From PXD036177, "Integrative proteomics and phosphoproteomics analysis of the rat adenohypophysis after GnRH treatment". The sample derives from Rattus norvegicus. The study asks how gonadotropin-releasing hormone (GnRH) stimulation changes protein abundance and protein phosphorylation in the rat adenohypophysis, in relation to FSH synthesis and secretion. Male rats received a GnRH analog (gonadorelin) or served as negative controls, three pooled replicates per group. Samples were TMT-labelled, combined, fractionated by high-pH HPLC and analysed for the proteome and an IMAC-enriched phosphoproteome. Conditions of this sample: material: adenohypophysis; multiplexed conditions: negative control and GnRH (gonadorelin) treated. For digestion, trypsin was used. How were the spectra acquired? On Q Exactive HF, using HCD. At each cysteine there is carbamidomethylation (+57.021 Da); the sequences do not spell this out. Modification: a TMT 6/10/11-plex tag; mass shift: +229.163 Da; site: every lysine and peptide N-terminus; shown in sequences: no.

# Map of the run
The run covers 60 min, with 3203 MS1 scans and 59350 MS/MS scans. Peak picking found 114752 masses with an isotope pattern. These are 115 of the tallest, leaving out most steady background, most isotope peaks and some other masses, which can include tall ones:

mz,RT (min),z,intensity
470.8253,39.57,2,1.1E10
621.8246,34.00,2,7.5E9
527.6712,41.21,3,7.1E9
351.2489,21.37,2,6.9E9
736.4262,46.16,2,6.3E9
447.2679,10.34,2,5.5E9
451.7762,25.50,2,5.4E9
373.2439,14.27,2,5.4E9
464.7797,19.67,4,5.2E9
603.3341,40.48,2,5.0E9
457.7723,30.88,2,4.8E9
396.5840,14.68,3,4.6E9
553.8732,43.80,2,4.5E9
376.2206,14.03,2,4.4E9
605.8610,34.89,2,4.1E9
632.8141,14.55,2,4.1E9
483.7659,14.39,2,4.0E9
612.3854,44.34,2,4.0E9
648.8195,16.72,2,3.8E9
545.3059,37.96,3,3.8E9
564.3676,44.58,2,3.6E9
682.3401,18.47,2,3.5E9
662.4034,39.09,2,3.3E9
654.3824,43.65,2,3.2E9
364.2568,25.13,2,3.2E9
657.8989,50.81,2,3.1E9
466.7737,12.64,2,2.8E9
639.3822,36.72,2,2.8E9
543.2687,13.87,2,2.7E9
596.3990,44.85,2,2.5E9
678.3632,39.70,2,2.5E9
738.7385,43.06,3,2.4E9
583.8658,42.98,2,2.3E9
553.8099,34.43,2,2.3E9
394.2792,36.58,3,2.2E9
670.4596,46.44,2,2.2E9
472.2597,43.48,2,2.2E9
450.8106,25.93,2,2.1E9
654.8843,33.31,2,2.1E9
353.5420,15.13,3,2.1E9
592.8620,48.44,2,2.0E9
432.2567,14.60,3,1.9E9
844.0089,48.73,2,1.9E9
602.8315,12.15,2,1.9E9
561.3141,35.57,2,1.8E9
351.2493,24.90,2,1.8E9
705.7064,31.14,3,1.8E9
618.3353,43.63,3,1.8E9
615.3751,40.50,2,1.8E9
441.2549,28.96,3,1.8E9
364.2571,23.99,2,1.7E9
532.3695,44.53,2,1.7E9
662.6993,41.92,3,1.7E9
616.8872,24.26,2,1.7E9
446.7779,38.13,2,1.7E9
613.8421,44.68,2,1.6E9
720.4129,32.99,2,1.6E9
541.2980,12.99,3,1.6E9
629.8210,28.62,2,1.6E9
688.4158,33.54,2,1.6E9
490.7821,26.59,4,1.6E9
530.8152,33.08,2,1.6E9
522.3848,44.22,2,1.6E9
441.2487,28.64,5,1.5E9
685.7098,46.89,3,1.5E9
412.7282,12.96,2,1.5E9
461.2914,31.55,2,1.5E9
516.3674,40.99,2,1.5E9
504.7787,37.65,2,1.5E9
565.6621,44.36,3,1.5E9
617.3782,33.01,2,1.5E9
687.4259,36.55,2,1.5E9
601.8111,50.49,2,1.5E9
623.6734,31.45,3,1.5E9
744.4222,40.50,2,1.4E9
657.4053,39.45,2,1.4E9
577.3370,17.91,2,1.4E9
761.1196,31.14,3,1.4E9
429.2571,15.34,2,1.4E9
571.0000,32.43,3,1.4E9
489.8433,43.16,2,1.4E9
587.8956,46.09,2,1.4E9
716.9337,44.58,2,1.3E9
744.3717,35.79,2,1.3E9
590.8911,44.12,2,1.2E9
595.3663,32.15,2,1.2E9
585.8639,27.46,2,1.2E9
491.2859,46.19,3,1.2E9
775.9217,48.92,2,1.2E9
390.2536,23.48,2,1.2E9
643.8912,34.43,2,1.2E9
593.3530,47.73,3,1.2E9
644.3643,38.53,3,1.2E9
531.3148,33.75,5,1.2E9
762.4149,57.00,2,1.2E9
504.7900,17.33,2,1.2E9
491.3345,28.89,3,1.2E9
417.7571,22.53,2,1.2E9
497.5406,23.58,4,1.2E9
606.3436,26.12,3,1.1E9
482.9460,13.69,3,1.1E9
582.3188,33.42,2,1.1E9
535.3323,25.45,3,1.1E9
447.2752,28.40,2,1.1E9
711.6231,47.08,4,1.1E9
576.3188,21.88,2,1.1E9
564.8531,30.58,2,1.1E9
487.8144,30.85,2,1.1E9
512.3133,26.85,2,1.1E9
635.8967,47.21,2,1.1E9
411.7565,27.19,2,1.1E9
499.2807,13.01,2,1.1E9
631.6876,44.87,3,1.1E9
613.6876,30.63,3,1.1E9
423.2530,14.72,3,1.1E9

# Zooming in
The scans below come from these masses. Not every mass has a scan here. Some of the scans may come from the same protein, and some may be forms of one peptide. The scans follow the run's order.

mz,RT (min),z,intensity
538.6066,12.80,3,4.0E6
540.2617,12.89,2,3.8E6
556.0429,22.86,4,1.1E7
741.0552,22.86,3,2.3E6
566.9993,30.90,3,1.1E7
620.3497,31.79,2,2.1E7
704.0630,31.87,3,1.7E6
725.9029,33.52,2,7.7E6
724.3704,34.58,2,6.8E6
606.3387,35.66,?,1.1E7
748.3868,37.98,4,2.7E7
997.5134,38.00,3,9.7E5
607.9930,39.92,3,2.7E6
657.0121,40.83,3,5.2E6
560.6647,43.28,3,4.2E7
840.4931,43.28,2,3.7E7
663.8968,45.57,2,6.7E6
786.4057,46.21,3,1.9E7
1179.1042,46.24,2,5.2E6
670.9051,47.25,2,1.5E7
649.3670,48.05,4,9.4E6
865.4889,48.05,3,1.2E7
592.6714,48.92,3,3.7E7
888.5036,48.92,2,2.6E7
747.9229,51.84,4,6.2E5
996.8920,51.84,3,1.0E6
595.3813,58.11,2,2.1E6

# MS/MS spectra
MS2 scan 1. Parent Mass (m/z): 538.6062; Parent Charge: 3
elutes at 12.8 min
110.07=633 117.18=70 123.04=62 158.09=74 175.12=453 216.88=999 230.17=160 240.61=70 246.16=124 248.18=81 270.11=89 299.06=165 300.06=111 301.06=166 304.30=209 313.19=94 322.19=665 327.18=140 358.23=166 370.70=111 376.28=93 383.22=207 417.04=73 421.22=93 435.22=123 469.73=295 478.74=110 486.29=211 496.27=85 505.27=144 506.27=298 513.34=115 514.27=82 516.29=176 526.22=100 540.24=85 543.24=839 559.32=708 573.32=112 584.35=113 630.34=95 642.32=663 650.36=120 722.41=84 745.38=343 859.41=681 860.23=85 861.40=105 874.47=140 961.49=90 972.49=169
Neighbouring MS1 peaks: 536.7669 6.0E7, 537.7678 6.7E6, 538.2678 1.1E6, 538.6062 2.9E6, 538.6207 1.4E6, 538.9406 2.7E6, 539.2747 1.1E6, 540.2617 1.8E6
Candidate sequences:
1. QQSGDNLVCHAR	99%
Assignments: 175.12 y1 +R, 246.16 y2 +A, 383.22 y3 +H, 543.24 y4 +C, 642.32 y5 +V, 435.22 y7++ +NL, 358.23 b1 +Q, 486.29 b2 +Q, 573.32 b3 +S, 630.34 b4 +G, 745.38 b5 +D, 859.41 b6 +N, 972.49 b7 +L, 158.09 y1-NH3, 526.22 y4-NH3, 110.07 immonium H, 230.17 intact tag
Likely also present: QASHSESVPISSR, 3+, precursor 538.62. Ions: 516.29 b3, 559.32 y5, 874.47 y8, 961.49 y9

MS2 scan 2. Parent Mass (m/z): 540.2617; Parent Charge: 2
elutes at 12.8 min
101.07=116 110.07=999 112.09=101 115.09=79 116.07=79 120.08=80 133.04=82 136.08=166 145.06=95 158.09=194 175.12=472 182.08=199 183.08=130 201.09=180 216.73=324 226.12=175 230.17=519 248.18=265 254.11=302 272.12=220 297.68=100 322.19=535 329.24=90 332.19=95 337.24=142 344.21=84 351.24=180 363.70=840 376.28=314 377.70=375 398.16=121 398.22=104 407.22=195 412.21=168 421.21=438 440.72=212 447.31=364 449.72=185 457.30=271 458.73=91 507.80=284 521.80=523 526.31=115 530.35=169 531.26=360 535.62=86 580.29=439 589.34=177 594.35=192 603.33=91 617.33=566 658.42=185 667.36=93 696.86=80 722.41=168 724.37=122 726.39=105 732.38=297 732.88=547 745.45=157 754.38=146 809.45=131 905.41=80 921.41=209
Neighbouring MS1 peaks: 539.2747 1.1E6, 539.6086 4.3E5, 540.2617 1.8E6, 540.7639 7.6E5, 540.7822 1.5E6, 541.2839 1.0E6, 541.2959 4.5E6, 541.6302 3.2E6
Candidate sequences:
1. VQCHSGY	95%
Assignments: 182.08 y1 +Y, 329.24 b1 +V, 457.30 b2 +Q, 617.33 b3 +C, 754.38 b4 +H, 377.70 b4++, 421.21 b5++ +S, 449.72 b6++ +G, 412.21 b5-H2O++, 440.72 b6-H2O++, 589.34 a3, 726.39 a4, 531.26 parent-H2O++, 101.07 immonium Q, 110.07 immonium H, 133.04 immonium C(cam), 136.08 immonium Y, 230.17 intact tag

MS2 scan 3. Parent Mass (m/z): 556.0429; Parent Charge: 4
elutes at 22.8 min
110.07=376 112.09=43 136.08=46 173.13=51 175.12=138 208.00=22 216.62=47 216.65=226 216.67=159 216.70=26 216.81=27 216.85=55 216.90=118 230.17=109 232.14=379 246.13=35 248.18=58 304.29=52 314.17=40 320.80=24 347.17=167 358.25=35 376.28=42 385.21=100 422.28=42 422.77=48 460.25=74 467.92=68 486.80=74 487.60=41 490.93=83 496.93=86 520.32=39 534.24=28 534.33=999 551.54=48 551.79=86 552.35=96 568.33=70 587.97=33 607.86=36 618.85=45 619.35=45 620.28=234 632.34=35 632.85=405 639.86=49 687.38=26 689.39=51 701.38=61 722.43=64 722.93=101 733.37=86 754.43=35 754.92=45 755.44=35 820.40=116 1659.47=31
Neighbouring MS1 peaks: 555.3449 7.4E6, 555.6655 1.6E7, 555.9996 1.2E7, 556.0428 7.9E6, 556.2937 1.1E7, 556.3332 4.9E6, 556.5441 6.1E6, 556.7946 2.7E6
Candidate sequences:
1. QKQEYEHSICIN[+0.9840]GR	99%
Assignments: 175.12 y1 +R, 232.14 y2 +G, 347.17 y3 +N[+0.9840], 460.25 y4 +I, 620.28 y5 +C, 733.37 y6 +I, 820.40 y7 +S, 358.25 b2++ +QK, 422.28 b3++ +Q, 486.80 b4++ +E, 568.33 b5++ +Y, 632.85 b6++ +E, 701.38 b7++ +H, 467.92 b7+++, 496.93 b8+++ +S, 587.97 b10+++ +IC, 551.54 parent-H2O++++, 551.79 parent-NH3++++, 110.07 immonium H, 112.09 immonium R-NH3, 136.08 immonium Y, 230.17 intact tag

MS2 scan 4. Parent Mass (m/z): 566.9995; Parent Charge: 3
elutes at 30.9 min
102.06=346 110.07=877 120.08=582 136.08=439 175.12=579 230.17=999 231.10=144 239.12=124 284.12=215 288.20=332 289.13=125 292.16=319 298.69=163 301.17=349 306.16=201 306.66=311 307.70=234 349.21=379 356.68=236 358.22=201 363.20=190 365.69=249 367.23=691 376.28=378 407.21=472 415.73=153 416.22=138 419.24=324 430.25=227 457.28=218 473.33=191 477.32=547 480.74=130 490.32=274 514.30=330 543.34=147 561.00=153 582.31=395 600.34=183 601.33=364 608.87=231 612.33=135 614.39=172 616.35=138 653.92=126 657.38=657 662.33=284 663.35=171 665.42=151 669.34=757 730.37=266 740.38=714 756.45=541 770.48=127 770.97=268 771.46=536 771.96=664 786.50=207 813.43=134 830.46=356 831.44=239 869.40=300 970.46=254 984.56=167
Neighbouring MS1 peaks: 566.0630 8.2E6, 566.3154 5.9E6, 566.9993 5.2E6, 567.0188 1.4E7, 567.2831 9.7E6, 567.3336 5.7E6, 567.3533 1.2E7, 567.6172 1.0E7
Candidate sequences:
1. EALNVIN[+0.9840]THTK	99%
Assignments: 376.28 y1 +K, 477.32 y2 +T, 614.39 y3 +H, 307.70 y3++, 358.22 y4++ +T, 830.46 y5 +N[+0.9840], 415.73 y5++, 430.25 b2 +EA, 543.34 b3 +L, 657.38 b4 +N, 756.45 b5 +V, 984.56 b7 +IN[+0.9840], 298.69 y3-H2O++, 813.43 y5-NH3, 561.00 parent-H2O+++, 102.06 immonium E, 110.07 immonium H, 230.17 intact tag

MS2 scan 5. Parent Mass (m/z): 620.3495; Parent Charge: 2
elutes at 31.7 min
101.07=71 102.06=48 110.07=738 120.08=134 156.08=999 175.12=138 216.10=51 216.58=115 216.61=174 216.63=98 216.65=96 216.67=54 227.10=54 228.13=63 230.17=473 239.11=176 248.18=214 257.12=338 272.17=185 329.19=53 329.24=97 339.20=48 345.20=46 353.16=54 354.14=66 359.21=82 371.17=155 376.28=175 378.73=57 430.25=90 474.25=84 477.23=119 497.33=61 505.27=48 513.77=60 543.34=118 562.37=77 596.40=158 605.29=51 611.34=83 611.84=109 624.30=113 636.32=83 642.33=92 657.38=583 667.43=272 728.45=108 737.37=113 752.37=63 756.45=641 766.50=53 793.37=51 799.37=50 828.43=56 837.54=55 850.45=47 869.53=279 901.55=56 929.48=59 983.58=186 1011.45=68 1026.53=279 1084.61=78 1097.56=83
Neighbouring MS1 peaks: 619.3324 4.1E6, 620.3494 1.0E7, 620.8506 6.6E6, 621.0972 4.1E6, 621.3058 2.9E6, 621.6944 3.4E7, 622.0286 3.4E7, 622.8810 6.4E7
Relative to scan 4, this peptide measures about 459.29 Da lighter. Shared peaks include that scan's b2, b3, b4 and b5. Shifted by that mass: scan 4's y5 to 371.17 (y3 here).
Candidate sequences:
1. EALNVINTH	99%
Assignments: 156.08 y1 +H, 257.12 y2 +T, 371.17 y3 +N, 359.21 b1 +E, 430.25 b2 +A, 543.34 b3 +L, 657.38 b4 +N, 756.45 b5 +V, 869.53 b6 +I, 983.58 b7 +N, 239.11 y2-H2O, 353.16 y3-H2O, 354.14 y3-NH3, 728.45 a5, 611.34 parent-H2O++, 611.84 parent-NH3++, 216.10 int. NT, 228.13 int. LN, 102.06 immonium E, 110.07 immonium H, 230.17 intact tag

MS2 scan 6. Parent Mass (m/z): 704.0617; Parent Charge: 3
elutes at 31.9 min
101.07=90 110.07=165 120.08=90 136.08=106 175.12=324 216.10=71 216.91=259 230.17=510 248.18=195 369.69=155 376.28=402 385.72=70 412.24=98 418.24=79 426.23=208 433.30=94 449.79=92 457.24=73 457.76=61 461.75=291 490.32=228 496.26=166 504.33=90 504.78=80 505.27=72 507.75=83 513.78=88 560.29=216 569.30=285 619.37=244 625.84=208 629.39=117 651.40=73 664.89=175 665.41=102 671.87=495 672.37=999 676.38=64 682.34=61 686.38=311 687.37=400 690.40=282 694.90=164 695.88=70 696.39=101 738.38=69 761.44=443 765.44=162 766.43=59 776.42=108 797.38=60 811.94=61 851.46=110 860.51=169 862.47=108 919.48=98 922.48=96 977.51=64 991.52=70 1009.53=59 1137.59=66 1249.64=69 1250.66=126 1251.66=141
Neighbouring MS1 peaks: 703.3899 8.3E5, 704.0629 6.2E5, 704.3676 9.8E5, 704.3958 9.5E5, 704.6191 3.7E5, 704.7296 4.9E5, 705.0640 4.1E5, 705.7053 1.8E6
Candidate sequences:
1. HNQELASQLVAAENK	99%
Assignments: 376.28 y1 +K, 490.32 y2 +N, 619.37 y3 +E, 690.40 y4 +A, 761.44 y5 +A, 860.51 y6 +V, 738.38 b4, 369.69 b4++, 851.46 b5 +L, 426.23 b5++, 461.75 b6++ +A, 1009.53 b7 +S, 505.27 b7++, 1137.59 b8 +Q, 569.30 b8++, 1250.66 b9 +L, 625.84 b9++, 991.52 b7-H2O, 496.26 b7-H2O++, 560.29 b8-H2O++, 101.07 immonium Q, 110.07 immonium H, 230.17 intact tag, 1251.66 b9 13C

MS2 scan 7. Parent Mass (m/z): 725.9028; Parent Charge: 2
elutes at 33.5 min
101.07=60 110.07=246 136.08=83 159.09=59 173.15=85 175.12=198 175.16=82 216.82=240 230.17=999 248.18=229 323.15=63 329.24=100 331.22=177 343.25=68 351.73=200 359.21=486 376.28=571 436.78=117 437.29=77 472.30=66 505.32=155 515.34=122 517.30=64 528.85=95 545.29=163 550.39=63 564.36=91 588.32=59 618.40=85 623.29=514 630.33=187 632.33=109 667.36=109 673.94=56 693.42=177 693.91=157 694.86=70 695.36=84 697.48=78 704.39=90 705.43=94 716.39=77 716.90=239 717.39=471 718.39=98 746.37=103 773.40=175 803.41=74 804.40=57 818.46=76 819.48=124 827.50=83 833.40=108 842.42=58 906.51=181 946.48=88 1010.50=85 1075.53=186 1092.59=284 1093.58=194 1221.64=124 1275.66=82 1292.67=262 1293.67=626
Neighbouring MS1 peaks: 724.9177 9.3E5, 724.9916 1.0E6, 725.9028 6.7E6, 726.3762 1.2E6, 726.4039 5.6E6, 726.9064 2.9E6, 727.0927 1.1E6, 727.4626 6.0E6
Candidate sequences:
1. EWSNSLEK	99%
Assignments: 376.28 y1 +K, 505.32 y2 +E, 618.40 y3 +L, 705.43 y4 +S, 819.48 y5 +N, 906.51 y6 +S, 1092.59 y7 +W, 359.21 b1 +E, 545.29 b2 +W, 632.33 b3 +S, 746.37 b4 +N, 833.40 b5 +S, 946.48 b6 +L, 1075.53 b7 +E, 331.22 a1, 517.30 a2, 716.90 parent-H2O++, 717.39 parent-NH3++, 159.09 immonium W, 230.17 intact tag

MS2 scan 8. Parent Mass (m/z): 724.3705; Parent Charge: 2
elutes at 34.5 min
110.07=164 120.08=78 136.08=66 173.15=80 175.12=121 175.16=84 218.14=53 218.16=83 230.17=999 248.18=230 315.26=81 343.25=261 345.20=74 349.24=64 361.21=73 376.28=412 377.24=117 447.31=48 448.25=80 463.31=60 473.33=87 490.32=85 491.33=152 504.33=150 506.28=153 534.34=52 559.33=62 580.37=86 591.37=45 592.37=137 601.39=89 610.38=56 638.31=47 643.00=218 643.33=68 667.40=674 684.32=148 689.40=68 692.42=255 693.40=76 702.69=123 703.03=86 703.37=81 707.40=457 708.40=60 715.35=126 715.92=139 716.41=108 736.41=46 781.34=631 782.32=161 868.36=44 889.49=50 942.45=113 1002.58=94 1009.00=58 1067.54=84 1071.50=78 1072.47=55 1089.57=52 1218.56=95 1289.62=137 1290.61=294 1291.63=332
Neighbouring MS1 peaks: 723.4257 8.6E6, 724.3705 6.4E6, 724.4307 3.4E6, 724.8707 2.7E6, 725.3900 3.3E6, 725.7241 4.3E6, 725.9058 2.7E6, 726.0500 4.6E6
Candidate sequences:
1. FECN[+0.9840]SGFK	95%
Assignments: 376.28 y1 +K, 580.37 y3 +GF, 667.40 y4 +S, 942.45 y6 +CN[+0.9840], 1071.50 y7 +E, 377.24 b1 +F, 506.28 b2 +E, 781.34 b4 +CN[+0.9840], 868.36 b5 +S, 1072.47 b7 +GF, 349.24 a1, 638.31 a3, 715.35 parent-H2O++, 120.08 immonium F, 230.17 intact tag

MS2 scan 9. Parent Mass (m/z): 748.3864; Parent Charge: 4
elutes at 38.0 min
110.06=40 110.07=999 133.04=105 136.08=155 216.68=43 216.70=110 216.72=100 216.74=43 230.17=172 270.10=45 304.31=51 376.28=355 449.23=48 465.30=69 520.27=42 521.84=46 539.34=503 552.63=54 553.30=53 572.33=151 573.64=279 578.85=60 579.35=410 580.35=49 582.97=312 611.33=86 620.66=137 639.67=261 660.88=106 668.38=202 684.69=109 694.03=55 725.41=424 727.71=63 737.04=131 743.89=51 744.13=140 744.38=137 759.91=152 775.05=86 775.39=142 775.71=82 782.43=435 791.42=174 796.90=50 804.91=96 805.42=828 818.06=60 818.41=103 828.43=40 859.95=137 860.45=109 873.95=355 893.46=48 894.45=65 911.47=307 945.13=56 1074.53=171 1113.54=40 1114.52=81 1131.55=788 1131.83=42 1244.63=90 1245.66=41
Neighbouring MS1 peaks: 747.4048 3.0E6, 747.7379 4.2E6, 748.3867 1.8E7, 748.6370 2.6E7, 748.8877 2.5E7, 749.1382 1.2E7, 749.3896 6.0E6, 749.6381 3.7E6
Candidate sequences:
1. LNDKLDYECHIGYENEYK	99%
Assignments: 376.28 y1 +K, 539.34 y2 +Y, 668.38 y3 +E, 782.43 y4 +N, 911.47 y5 +E, 1074.53 y6 +Y, 1131.55 y7 +G, 1244.63 y8 +I, 572.33 b3 +LND, 465.30 b4++ +K, 521.84 b5++ +L, 579.35 b6++ +D, 660.88 b7++ +Y, 725.41 b8++ +E, 805.42 b9++ +C, 873.95 b10++ +H, 582.97 b10+++, 620.66 b11+++ +I, 639.67 b12+++ +G, 694.03 b13+++ +Y, 737.04 b14+++ +E, 775.05 b15+++ +N, 818.06 b16+++ +E, 893.46 y5-H2O, 894.45 y5-NH3, 1113.54 y7-H2O, 1114.52 y7-NH3, 796.90 b9-NH3++, 743.89 parent-H2O++++, 744.13 parent-NH3++++, 110.07 immonium H, 133.04 immonium C(cam), 136.08 immonium Y, 230.17 intact tag, 744.38 parent-NH3++++ 13C, 775.39 b15+++ 13C

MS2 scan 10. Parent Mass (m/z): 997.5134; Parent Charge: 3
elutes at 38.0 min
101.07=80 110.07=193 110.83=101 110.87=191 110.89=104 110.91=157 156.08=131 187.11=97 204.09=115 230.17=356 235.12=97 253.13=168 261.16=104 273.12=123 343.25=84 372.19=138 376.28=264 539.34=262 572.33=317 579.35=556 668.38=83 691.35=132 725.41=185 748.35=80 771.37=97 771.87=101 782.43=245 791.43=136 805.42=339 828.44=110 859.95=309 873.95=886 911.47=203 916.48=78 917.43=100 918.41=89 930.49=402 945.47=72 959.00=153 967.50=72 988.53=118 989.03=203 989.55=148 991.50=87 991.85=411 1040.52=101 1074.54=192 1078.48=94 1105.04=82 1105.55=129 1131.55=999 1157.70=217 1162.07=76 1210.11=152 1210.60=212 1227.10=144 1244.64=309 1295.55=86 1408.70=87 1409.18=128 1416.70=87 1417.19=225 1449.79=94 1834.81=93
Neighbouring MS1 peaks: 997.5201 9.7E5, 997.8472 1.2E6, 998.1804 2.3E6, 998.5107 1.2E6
The same neutral mass as scan 9, in a different charge state and at about the same time. Recurring here: scan 9's y1, y2, y3, y4, y5, y6, y7 and y8.
Candidate sequences:
1. LNDKLDYECHIGYENEYK	99%
Assignments: 376.28 y1 +K, 539.34 y2 +Y, 668.38 y3 +E, 782.43 y4 +N, 911.47 y5 +E, 1074.54 y6 +Y, 1131.55 y7 +G, 1244.64 y8 +I, 691.35 y9++ +H, 771.37 y10++ +C, 917.43 y12++ +YE, 1210.11 y15++ +KLD, 343.25 b1 +L, 572.33 b3 +ND, 1157.70 b6 +KLD, 579.35 b6++, 1449.79 b8 +YE, 725.41 b8++, 805.42 b9++ +C, 873.95 b10++ +H, 930.49 b11++ +I, 959.00 b12++ +G, 1040.52 b13++ +Y, 1105.04 b14++ +E, 1162.07 b15++ +N, 991.50 parent-H2O+++, 991.85 parent-NH3+++, 110.07 immonium H, 230.17 intact tag, 771.87 y10++ 13C, 1105.55 b14++ 13C

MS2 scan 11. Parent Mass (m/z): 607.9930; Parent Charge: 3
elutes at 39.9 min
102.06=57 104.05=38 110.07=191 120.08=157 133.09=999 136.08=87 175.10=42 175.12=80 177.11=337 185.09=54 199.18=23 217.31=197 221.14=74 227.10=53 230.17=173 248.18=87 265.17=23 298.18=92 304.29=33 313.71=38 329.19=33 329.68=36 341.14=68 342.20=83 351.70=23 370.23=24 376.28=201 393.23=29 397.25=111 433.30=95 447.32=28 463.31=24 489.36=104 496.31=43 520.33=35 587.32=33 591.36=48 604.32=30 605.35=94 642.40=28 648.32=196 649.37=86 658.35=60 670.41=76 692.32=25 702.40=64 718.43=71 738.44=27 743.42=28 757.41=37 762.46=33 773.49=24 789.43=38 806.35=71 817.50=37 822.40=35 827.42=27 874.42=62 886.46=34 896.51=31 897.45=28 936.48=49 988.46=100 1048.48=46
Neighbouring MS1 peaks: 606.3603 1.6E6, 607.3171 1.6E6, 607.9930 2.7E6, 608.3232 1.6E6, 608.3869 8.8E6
Candidate sequences:
1. HGYAVEFSPYLPGR	90%
Assignments: 175.12 y1 +R, 329.19 y3 +PG, 605.35 y5 +YL, 702.40 y6 +P, 351.70 y6++, 789.43 y7 +S, 936.48 y8 +F, 587.32 b3 +HGY, 658.35 b4 +A, 329.68 b4++, 757.41 b5 +V, 886.46 b6 +E, 102.06 immonium E, 110.07 immonium H, 120.08 immonium F, 136.08 immonium Y, 230.17 intact tag

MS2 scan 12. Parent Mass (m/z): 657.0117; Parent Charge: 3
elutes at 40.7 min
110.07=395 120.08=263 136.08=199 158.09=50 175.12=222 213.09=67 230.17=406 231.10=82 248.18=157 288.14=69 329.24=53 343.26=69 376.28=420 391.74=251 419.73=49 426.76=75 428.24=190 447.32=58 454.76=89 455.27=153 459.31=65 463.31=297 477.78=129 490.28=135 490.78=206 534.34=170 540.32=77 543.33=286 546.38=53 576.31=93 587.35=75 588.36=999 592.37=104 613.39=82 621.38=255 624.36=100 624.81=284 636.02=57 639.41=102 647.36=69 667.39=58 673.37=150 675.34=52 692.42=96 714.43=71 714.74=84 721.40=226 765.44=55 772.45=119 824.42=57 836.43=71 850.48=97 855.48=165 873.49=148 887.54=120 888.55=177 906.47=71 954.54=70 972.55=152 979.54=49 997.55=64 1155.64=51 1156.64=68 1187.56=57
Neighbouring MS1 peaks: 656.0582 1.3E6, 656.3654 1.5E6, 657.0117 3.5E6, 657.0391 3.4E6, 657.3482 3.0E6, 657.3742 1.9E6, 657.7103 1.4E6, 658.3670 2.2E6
Candidate sequences:
1. ALRPDMGYN[+0.9840]TLANFR	75%
Assignments: 175.12 y1 +R, 721.40 y6, 836.43 y7 +N[+0.9840], 1187.56 y10 +MGY, 391.74 b5++, 624.81 b9++, 675.34 b10++ +T, 824.42 b13++ +LAN, 158.09 y1-NH3, 765.44 b5-NH3, 120.08 immonium F, 136.08 immonium Y, 230.17 intact tag

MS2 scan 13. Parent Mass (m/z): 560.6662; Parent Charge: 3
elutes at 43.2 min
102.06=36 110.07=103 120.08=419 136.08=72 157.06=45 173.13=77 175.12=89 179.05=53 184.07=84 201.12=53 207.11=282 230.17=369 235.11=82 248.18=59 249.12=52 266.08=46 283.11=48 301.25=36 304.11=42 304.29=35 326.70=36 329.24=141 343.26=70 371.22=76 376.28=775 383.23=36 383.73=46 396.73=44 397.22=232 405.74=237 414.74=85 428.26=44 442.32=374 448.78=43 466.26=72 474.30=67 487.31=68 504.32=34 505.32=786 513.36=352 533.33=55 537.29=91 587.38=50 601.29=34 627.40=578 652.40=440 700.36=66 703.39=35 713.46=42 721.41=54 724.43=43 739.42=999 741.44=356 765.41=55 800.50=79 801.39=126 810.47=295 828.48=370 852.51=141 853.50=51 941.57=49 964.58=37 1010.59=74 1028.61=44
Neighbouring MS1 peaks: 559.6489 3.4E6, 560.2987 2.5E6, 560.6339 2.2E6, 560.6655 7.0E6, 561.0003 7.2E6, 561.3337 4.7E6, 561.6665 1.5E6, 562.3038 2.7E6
Candidate sequences:
1. VLANNSLSFEK	99%
Assignments: 376.28 y1 +K, 505.32 y2 +E, 326.70 y3++ +F, 739.42 y4 +S, 852.51 y5 +L, 329.24 b1 +V, 442.32 b2 +L, 513.36 b3 +A, 627.40 b4 +N, 741.44 b5 +N, 828.48 b6 +S, 941.57 b7 +L, 487.31 y2-H2O, 721.41 y4-H2O, 810.47 b6-H2O, 1010.59 b8-H2O, 301.25 a1, 173.13 int. SL-CO, 201.12 int. SL, 207.11 int. SF-CO, 235.11 int. SF, 102.06 immonium E, 120.08 immonium F, 230.17 intact tag

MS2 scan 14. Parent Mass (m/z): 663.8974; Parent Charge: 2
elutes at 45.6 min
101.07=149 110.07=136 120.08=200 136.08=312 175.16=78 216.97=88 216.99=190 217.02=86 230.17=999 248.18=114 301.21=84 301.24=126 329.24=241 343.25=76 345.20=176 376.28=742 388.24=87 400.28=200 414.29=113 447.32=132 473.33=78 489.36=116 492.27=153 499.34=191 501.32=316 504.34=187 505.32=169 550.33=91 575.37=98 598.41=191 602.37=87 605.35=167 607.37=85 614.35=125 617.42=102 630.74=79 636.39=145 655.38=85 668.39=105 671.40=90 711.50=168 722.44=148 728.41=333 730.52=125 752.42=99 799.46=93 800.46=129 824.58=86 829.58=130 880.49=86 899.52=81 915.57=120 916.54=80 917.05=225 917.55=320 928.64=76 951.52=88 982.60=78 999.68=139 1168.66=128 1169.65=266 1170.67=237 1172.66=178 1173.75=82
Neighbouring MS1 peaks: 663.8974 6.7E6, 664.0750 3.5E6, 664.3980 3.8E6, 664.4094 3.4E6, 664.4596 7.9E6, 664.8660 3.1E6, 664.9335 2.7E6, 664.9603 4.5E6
Candidate sequences:
1. DFLFQAK	99%
Assignments: 376.28 y1 +K, 447.32 y2 +A, 575.37 y3 +Q, 722.44 y4 +F, 982.60 y6 +FL, 345.20 b1 +D, 492.27 b2 +F, 605.35 b3 +L, 752.42 b4 +F, 951.52 b6 +QA, 655.38 parent-NH3++, 101.07 immonium Q, 120.08 immonium F, 230.17 intact tag
Likely also present: VAVVLIQK, 2+, precursor 664.46. Ions: 400.28 b2, 499.34 b3, 504.34 y2, 598.41 b4, 617.42 y3, 711.50 b5, 824.58 b6, 928.64 y6, 999.68 y7

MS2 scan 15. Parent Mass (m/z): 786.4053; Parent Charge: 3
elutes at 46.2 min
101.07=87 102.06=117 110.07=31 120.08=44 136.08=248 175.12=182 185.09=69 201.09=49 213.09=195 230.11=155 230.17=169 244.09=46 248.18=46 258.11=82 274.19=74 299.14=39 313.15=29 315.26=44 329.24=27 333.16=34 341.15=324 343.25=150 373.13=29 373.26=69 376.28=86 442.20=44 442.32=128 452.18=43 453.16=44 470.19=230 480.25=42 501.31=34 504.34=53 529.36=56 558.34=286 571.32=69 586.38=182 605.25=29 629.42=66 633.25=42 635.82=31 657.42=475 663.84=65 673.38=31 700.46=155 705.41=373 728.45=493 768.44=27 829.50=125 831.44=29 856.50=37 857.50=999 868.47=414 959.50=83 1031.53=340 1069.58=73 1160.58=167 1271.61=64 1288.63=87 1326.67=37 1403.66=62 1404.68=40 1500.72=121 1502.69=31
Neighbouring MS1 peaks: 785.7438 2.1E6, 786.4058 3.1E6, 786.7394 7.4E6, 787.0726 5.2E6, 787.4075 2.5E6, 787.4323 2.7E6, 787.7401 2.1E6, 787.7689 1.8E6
Candidate sequences:
1. IVSGAAEPDQEYYFGQVVR	99%
Assignments: 175.12 y1 +R, 274.19 y2 +V, 373.26 y3 +V, 501.31 y4 +Q, 558.34 y5 +G, 705.41 y6 +F, 868.47 y7 +Y, 1031.53 y8 +Y, 1160.58 y9 +E, 1288.63 y10 +Q, 1403.66 y11 +D, 1500.72 y12 +P, 343.25 b1 +I, 442.32 b2 +V, 529.36 b3 +S, 586.38 b4 +G, 657.42 b5 +A, 728.45 b6 +A, 857.50 b7 +E, 1069.58 b9 +PD, 1326.67 b11 +QE, 1271.61 y10-NH3, 635.82 y10-H2O++, 315.26 a1, 629.42 a5, 700.46 a6, 829.50 a7, 185.09 int. PD-CO, 201.09 int. AE, 213.09 int. PD, 230.11 int. QE-CO, 244.09 int. DQ, 258.11 int. QE, 333.16 int. FGQ, 341.15 int. PDQ, 373.13 int. DQE, 470.19 int. EPDQ, 633.25 int. PDQEY, 101.07 immonium Q, 102.06 immonium E, 120.08 immonium F, 136.08 immonium Y, 230.17 intact tag

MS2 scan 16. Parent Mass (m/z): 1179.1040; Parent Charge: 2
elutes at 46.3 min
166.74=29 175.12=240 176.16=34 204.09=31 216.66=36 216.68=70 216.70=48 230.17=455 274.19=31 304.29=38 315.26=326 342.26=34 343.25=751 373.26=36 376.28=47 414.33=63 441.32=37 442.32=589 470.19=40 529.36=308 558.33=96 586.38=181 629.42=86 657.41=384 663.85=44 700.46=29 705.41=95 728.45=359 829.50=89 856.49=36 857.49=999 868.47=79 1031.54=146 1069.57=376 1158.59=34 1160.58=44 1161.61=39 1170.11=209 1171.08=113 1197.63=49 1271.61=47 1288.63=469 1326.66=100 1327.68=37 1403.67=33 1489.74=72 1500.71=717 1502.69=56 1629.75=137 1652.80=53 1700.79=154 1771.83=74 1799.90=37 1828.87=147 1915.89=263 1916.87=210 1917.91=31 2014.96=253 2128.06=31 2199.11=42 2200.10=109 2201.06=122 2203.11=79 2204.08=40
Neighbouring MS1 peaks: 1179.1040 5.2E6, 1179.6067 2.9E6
Same neutral mass as scan 15, at another charge and at about the same time. The peaks in common include scan 15's y5, y6, y7, y8, y9, y10, y11 and y12.
Candidate sequences:
1. IVSGAAEPDQEYYFGQVVR	99%
Assignments: 175.12 y1 +R, 274.19 y2 +V, 373.26 y3 +V, 558.33 y5 +GQ, 705.41 y6 +F, 868.47 y7 +Y, 1031.54 y8 +Y, 1160.58 y9 +E, 1288.63 y10 +Q, 1403.67 y11 +D, 1500.71 y12 +P, 1629.75 y13 +E, 1700.79 y14 +A, 1771.83 y15 +A, 1828.87 y16 +G, 1915.89 y17 +S, 2014.96 y18 +V, 343.25 b1 +I, 442.32 b2 +V, 529.36 b3 +S, 586.38 b4 +G, 657.41 b5 +A, 728.45 b6 +A, 857.49 b7 +E, 1069.57 b9 +PD, 1197.63 b10 +Q, 1489.74 b12 +EY, 1652.80 b13 +Y, 1271.61 y10-NH3, 315.26 a1, 414.33 a2, 629.42 a5, 700.46 a6, 829.50 a7, 1170.11 parent-H2O++, 230.17 intact tag

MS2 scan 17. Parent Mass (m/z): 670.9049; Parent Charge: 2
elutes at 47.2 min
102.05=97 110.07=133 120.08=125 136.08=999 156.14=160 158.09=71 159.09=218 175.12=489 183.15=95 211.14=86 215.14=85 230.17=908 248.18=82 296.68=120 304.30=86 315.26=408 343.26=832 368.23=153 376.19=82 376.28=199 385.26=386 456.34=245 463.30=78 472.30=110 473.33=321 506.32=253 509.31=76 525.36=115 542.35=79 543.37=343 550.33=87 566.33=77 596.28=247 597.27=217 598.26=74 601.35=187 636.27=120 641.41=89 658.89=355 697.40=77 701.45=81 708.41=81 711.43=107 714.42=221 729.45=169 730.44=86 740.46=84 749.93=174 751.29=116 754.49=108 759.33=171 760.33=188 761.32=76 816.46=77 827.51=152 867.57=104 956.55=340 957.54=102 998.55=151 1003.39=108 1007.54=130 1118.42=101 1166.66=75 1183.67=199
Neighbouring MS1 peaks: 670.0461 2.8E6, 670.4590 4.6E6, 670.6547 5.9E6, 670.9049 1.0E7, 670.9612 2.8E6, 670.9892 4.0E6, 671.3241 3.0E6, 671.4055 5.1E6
Candidate sequences:
1. IEEIIEPLR	99%
Assignments: 175.12 y1 +R, 385.26 y3 +PL, 740.46 y6 +IIE, 998.55 y8 +EE, 343.26 b1 +I, 472.30 b2 +E, 601.35 b3 +E, 714.42 b4 +I, 827.51 b5 +I, 956.55 b6 +E, 158.09 y1-NH3, 368.23 y3-NH3, 315.26 a1, 102.05 immonium E, 230.17 intact tag

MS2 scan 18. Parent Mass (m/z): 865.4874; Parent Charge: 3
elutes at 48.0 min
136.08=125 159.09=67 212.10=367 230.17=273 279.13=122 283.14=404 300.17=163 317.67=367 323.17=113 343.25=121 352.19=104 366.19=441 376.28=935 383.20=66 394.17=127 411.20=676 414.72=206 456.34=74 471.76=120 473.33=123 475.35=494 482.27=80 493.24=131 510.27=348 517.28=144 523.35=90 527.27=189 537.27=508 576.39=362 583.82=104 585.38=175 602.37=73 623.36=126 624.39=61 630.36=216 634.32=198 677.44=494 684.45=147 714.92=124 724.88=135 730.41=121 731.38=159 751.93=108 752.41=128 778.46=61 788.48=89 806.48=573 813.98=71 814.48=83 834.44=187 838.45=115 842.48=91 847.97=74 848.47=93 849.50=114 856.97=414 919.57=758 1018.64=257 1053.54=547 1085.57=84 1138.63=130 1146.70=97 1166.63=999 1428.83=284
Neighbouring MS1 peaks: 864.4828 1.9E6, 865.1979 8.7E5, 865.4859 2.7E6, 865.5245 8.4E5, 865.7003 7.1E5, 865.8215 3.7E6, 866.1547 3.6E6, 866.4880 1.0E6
Candidate sequences:
1. FCPPPPQIPNAQVIETTVK	99%
Assignments: 376.28 y1 +K, 475.35 y2 +V, 576.39 y3 +T, 677.44 y4 +T, 806.48 y5 +E, 919.57 y6 +I, 1018.64 y7 +V, 1146.70 y8 +Q, 1428.83 y11 +PNA, 714.92 y11++, 537.27 b2 +FC, 634.32 b3 +P, 731.38 b4 +P, 1053.54 b7 +PPQ, 1166.63 b8 +I, 788.48 y5-H2O, 1138.63 a8, 212.10 int. PN, 283.14 int. PNA, 323.17 int. PPQ, 411.20 int. PNAQ, 510.27 int. PNAQV, 517.28 int. PPPPQ, 623.36 int. PNAQVI, 630.36 int. PPPPQI, 230.17 intact tag

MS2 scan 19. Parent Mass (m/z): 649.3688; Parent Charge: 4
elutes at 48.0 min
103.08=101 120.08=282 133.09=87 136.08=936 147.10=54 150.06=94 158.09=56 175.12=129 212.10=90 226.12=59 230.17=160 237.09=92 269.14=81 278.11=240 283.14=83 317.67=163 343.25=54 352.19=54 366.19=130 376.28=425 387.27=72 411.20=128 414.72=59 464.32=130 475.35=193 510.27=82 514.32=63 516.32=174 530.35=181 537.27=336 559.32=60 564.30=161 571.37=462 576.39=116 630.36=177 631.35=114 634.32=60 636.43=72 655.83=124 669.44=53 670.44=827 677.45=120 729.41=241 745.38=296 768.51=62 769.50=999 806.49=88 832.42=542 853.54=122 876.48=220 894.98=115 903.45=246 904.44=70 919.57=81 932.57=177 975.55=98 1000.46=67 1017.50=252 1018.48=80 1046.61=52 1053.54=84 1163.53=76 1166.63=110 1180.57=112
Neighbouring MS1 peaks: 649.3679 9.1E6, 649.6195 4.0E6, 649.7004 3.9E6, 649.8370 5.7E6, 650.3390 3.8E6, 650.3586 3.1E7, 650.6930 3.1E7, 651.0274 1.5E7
Same neutral mass as scan 18, at another charge and at about the same time. The peaks in common include that scan's b7, b8, y1, y2, y3, y4, y5 and y6.
Candidate sequences:
1. FCPPPPQIPNAQVIETTVK	99%
Assignments: 376.28 y1 +K, 475.35 y2 +V, 576.39 y3 +T, 677.45 y4 +T, 806.49 y5 +E, 919.57 y6 +I, 537.27 b2 +FC, 634.32 b3 +P, 1053.54 b7, 1166.63 b8 +I, 120.08 immonium F, 230.17 intact tag

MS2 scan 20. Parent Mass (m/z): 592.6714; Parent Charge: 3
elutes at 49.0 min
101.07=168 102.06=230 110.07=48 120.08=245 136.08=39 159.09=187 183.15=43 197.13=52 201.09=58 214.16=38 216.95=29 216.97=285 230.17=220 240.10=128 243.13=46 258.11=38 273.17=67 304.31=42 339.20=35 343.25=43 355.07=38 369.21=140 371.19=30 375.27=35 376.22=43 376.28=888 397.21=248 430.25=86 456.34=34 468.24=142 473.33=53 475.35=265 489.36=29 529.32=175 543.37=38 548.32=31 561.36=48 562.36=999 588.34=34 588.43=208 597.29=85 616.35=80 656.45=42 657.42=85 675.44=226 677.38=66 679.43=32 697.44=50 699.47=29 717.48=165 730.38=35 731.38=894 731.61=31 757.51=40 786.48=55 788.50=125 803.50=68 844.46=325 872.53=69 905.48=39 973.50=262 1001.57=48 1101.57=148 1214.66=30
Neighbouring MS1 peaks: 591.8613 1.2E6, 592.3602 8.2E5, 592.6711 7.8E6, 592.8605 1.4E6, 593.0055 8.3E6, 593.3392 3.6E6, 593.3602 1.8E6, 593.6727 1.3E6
Candidate sequences:
1. EAVSDLEQLWK	99%
Assignments: 376.28 y1 +K, 562.36 y2 +W, 675.44 y3 +L, 803.50 y4 +Q, 430.25 b2 +EA, 529.32 b3 +V, 616.35 b4 +S, 731.38 b5 +D, 844.46 b6 +L, 973.50 b7 +E, 1101.57 b8 +Q, 1214.66 b9 +L, 273.17 y2-NH3++, 786.48 y4-NH3, 240.10 int. EQ-H2O, 243.13 int. LE, 258.11 int. EQ, 371.19 int. LEQ, 101.07 immonium Q, 102.06 immonium E, 159.09 immonium W, 230.17 intact tag

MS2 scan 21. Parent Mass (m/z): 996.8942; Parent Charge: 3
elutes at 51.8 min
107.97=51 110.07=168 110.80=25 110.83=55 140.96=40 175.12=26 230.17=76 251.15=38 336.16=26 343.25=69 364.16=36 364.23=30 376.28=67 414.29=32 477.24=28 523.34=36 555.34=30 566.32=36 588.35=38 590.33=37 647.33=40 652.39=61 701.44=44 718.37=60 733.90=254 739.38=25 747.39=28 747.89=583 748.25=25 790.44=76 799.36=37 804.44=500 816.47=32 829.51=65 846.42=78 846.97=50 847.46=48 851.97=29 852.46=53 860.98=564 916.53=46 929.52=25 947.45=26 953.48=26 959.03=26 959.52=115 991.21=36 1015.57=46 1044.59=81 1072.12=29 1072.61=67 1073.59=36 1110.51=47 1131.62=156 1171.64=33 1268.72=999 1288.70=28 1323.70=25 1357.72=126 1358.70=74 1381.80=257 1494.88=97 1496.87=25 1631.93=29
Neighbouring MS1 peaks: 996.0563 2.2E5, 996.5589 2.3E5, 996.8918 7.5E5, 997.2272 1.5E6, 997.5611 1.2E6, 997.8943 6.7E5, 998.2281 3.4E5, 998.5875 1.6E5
Candidate sequences:
1. IASSLQSQSPEHLLPVLIQAAQLCR	99%
Assignments: 175.12 y1 +R, 647.33 y5, 718.37 y6 +A, 846.42 y7 +Q, 959.52 y8 +I, 1072.61 y9 +L, 1171.64 y10 +V, 1268.72 y11 +P, 1381.80 y12 +L, 1494.88 y13 +L, 1631.93 y14 +H, 816.47 y14++, 929.52 y16++ +PE, 1323.70 y24++, 343.25 b1 +I, 414.29 b2 +A, 588.35 b4 +SS, 701.44 b5 +L, 916.53 b7 +QS, 1044.59 b8 +Q, 1131.62 b9 +S, 1357.72 b11 +PE, 747.89 b12++ +H, 804.44 b13++ +L, 860.98 b14++ +L, 959.03 b16++ +PV, 1015.57 b17++ +L, 1072.12 b18++ +I, 739.38 b12-NH3++, 851.97 b14-H2O++, 852.46 b14-NH3++, 991.21 parent-NH3+++, 251.15 int. HL, 364.16 int. PEH, 364.23 int. HLL, 477.24 int. PEHL, 590.33 int. PEHLL, 110.07 immonium H, 230.17 intact tag

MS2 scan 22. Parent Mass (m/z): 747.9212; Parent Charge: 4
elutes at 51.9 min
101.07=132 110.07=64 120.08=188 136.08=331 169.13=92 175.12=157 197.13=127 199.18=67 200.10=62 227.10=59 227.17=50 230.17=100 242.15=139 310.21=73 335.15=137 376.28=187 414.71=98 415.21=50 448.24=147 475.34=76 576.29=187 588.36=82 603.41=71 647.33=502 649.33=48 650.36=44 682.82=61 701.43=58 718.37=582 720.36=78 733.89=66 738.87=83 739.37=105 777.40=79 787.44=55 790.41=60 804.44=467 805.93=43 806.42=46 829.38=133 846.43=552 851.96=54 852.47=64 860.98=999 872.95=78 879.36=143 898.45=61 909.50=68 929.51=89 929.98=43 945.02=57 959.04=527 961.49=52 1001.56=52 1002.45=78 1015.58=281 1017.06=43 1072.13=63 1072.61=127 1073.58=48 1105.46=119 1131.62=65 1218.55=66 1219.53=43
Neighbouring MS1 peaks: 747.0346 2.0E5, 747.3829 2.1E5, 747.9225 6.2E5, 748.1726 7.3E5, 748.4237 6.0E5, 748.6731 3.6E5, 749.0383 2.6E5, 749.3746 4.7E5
Same neutral mass as scan 21, in a different charge state and at about the same time. Shared peaks include that scan's b14++, b16++, b17++, b18++, y1, y5, y6 and y7.
Candidate sequences:
1. IASSLQSQSPEHLLPVLIQAAQLCR	99%
Assignments: 175.12 y1 +R, 335.15 y2 +C, 448.24 y3 +L, 576.29 y4 +Q, 647.33 y5 +A, 718.37 y6 +A, 846.43 y7 +Q, 588.36 b4, 1131.62 b9, 804.44 b13++, 860.98 b14++ +L, 909.50 b15++ +P, 959.04 b16++ +V, 1015.58 b17++ +L, 1072.13 b18++ +I, 415.21 y7-NH3++, 852.47 b14-NH3++, 169.13 int. PV-CO, 197.13 int. PV, 199.18 int. LL-CO, 200.10 int. QA, 227.10 int. PE, 227.17 int. LL, 242.15 int. LQ, 310.21 int. LPV, 101.07 immonium Q, 110.07 immonium H, 230.17 intact tag

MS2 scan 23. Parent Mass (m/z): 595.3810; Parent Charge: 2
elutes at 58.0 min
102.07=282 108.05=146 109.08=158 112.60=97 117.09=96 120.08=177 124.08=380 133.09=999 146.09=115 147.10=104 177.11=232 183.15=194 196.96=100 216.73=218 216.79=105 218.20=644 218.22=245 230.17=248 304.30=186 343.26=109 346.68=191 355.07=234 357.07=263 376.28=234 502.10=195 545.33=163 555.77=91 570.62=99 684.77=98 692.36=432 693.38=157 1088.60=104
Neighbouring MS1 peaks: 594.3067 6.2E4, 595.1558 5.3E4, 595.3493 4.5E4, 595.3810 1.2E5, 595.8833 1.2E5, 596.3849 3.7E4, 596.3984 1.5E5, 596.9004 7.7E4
Candidate sequences: unknown

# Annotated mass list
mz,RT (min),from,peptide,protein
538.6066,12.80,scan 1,QQSGDNLVCHAR,Crlf1
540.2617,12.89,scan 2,VQCHSGY,Cfh
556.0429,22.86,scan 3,QKQEYEHSICIN[+0.9840]GR,Cfh
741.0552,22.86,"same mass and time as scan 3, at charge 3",QKQEYEHSICIN[+0.9840]GR,Cfh
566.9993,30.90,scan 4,EALNVIN[+0.9840]THTK,Signal recognition particle subunit SRP72 (A6JCW4)
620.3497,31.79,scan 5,EALNVINTH,Signal recognition particle subunit SRP72 (A6JCW4)
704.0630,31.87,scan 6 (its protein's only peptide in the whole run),HNQELASQLVAAENK,Cep57 (rests on one peptide)
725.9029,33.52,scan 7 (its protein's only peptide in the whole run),EWSNSLEK,Traf3 (rests on one peptide)
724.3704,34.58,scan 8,FECN[+0.9840]SGFK,Cfh
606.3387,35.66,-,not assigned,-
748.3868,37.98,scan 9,LNDKLDYECHIGYENEYK,Cfh
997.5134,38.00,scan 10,LNDKLDYECHIGYENEYK,Cfh
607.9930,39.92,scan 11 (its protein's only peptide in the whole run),HGYAVEFSPYLPGR,Pex7 (rests on one peptide)
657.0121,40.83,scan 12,ALRPDMGYN[+0.9840]TLANFR (uncertain),"Nek7, if the peptide is right"
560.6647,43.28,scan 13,VLANNSLSFEK,Signal recognition particle subunit SRP72 (A6JCW4)
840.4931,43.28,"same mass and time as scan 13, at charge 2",VLANNSLSFEK,Signal recognition particle subunit SRP72 (A6JCW4)
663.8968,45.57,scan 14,DFLFQAK,Crlf1
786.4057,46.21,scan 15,IVSGAAEPDQEYYFGQVVR,Cfh
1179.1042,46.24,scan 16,IVSGAAEPDQEYYFGQVVR,Cfh
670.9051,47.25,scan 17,IEEIIEPLR,Uxs1
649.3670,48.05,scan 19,FCPPPPQIPNAQVIETTVK,Cfh
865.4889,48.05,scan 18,FCPPPPQIPNAQVIETTVK,Cfh
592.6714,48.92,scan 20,EAVSDLEQLWK,Signal recognition particle subunit SRP72 (A6JCW4)
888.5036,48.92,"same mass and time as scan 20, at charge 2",EAVSDLEQLWK,Signal recognition particle subunit SRP72 (A6JCW4)
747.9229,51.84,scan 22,IASSLQSQSPEHLLPVLIQAAQLCR,Signal recognition particle subunit SRP72 (A6JCW4)
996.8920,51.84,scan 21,IASSLQSQSPEHLLPVLIQAAQLCR,Signal recognition particle subunit SRP72 (A6JCW4)
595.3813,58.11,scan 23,not assigned,-

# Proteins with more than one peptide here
- Scans 1 and 14: 2 peptides of Cytokine receptor-like factor 1 (Crlf1, D3ZIV9). These scans cover residues 111-122 and 268-274 of its 432 residues.
- Scans 2, 3, 8, 9, 10, 15, 16, 18 and 19: 6 peptides of Complement factor H (Cfh, Q91YB6). These scans cover residues 157-183, 414-420, 528-545, 782-795 and 809-827 of its 1236 residues.
- Scans 4, 5, 13, 20, 21 and 22: 5 peptides of Signal recognition particle subunit SRP72 (rCG_57035, A6JCW4). These scans cover residues 82-103, 345-369 and 484-494 of its 728 residues.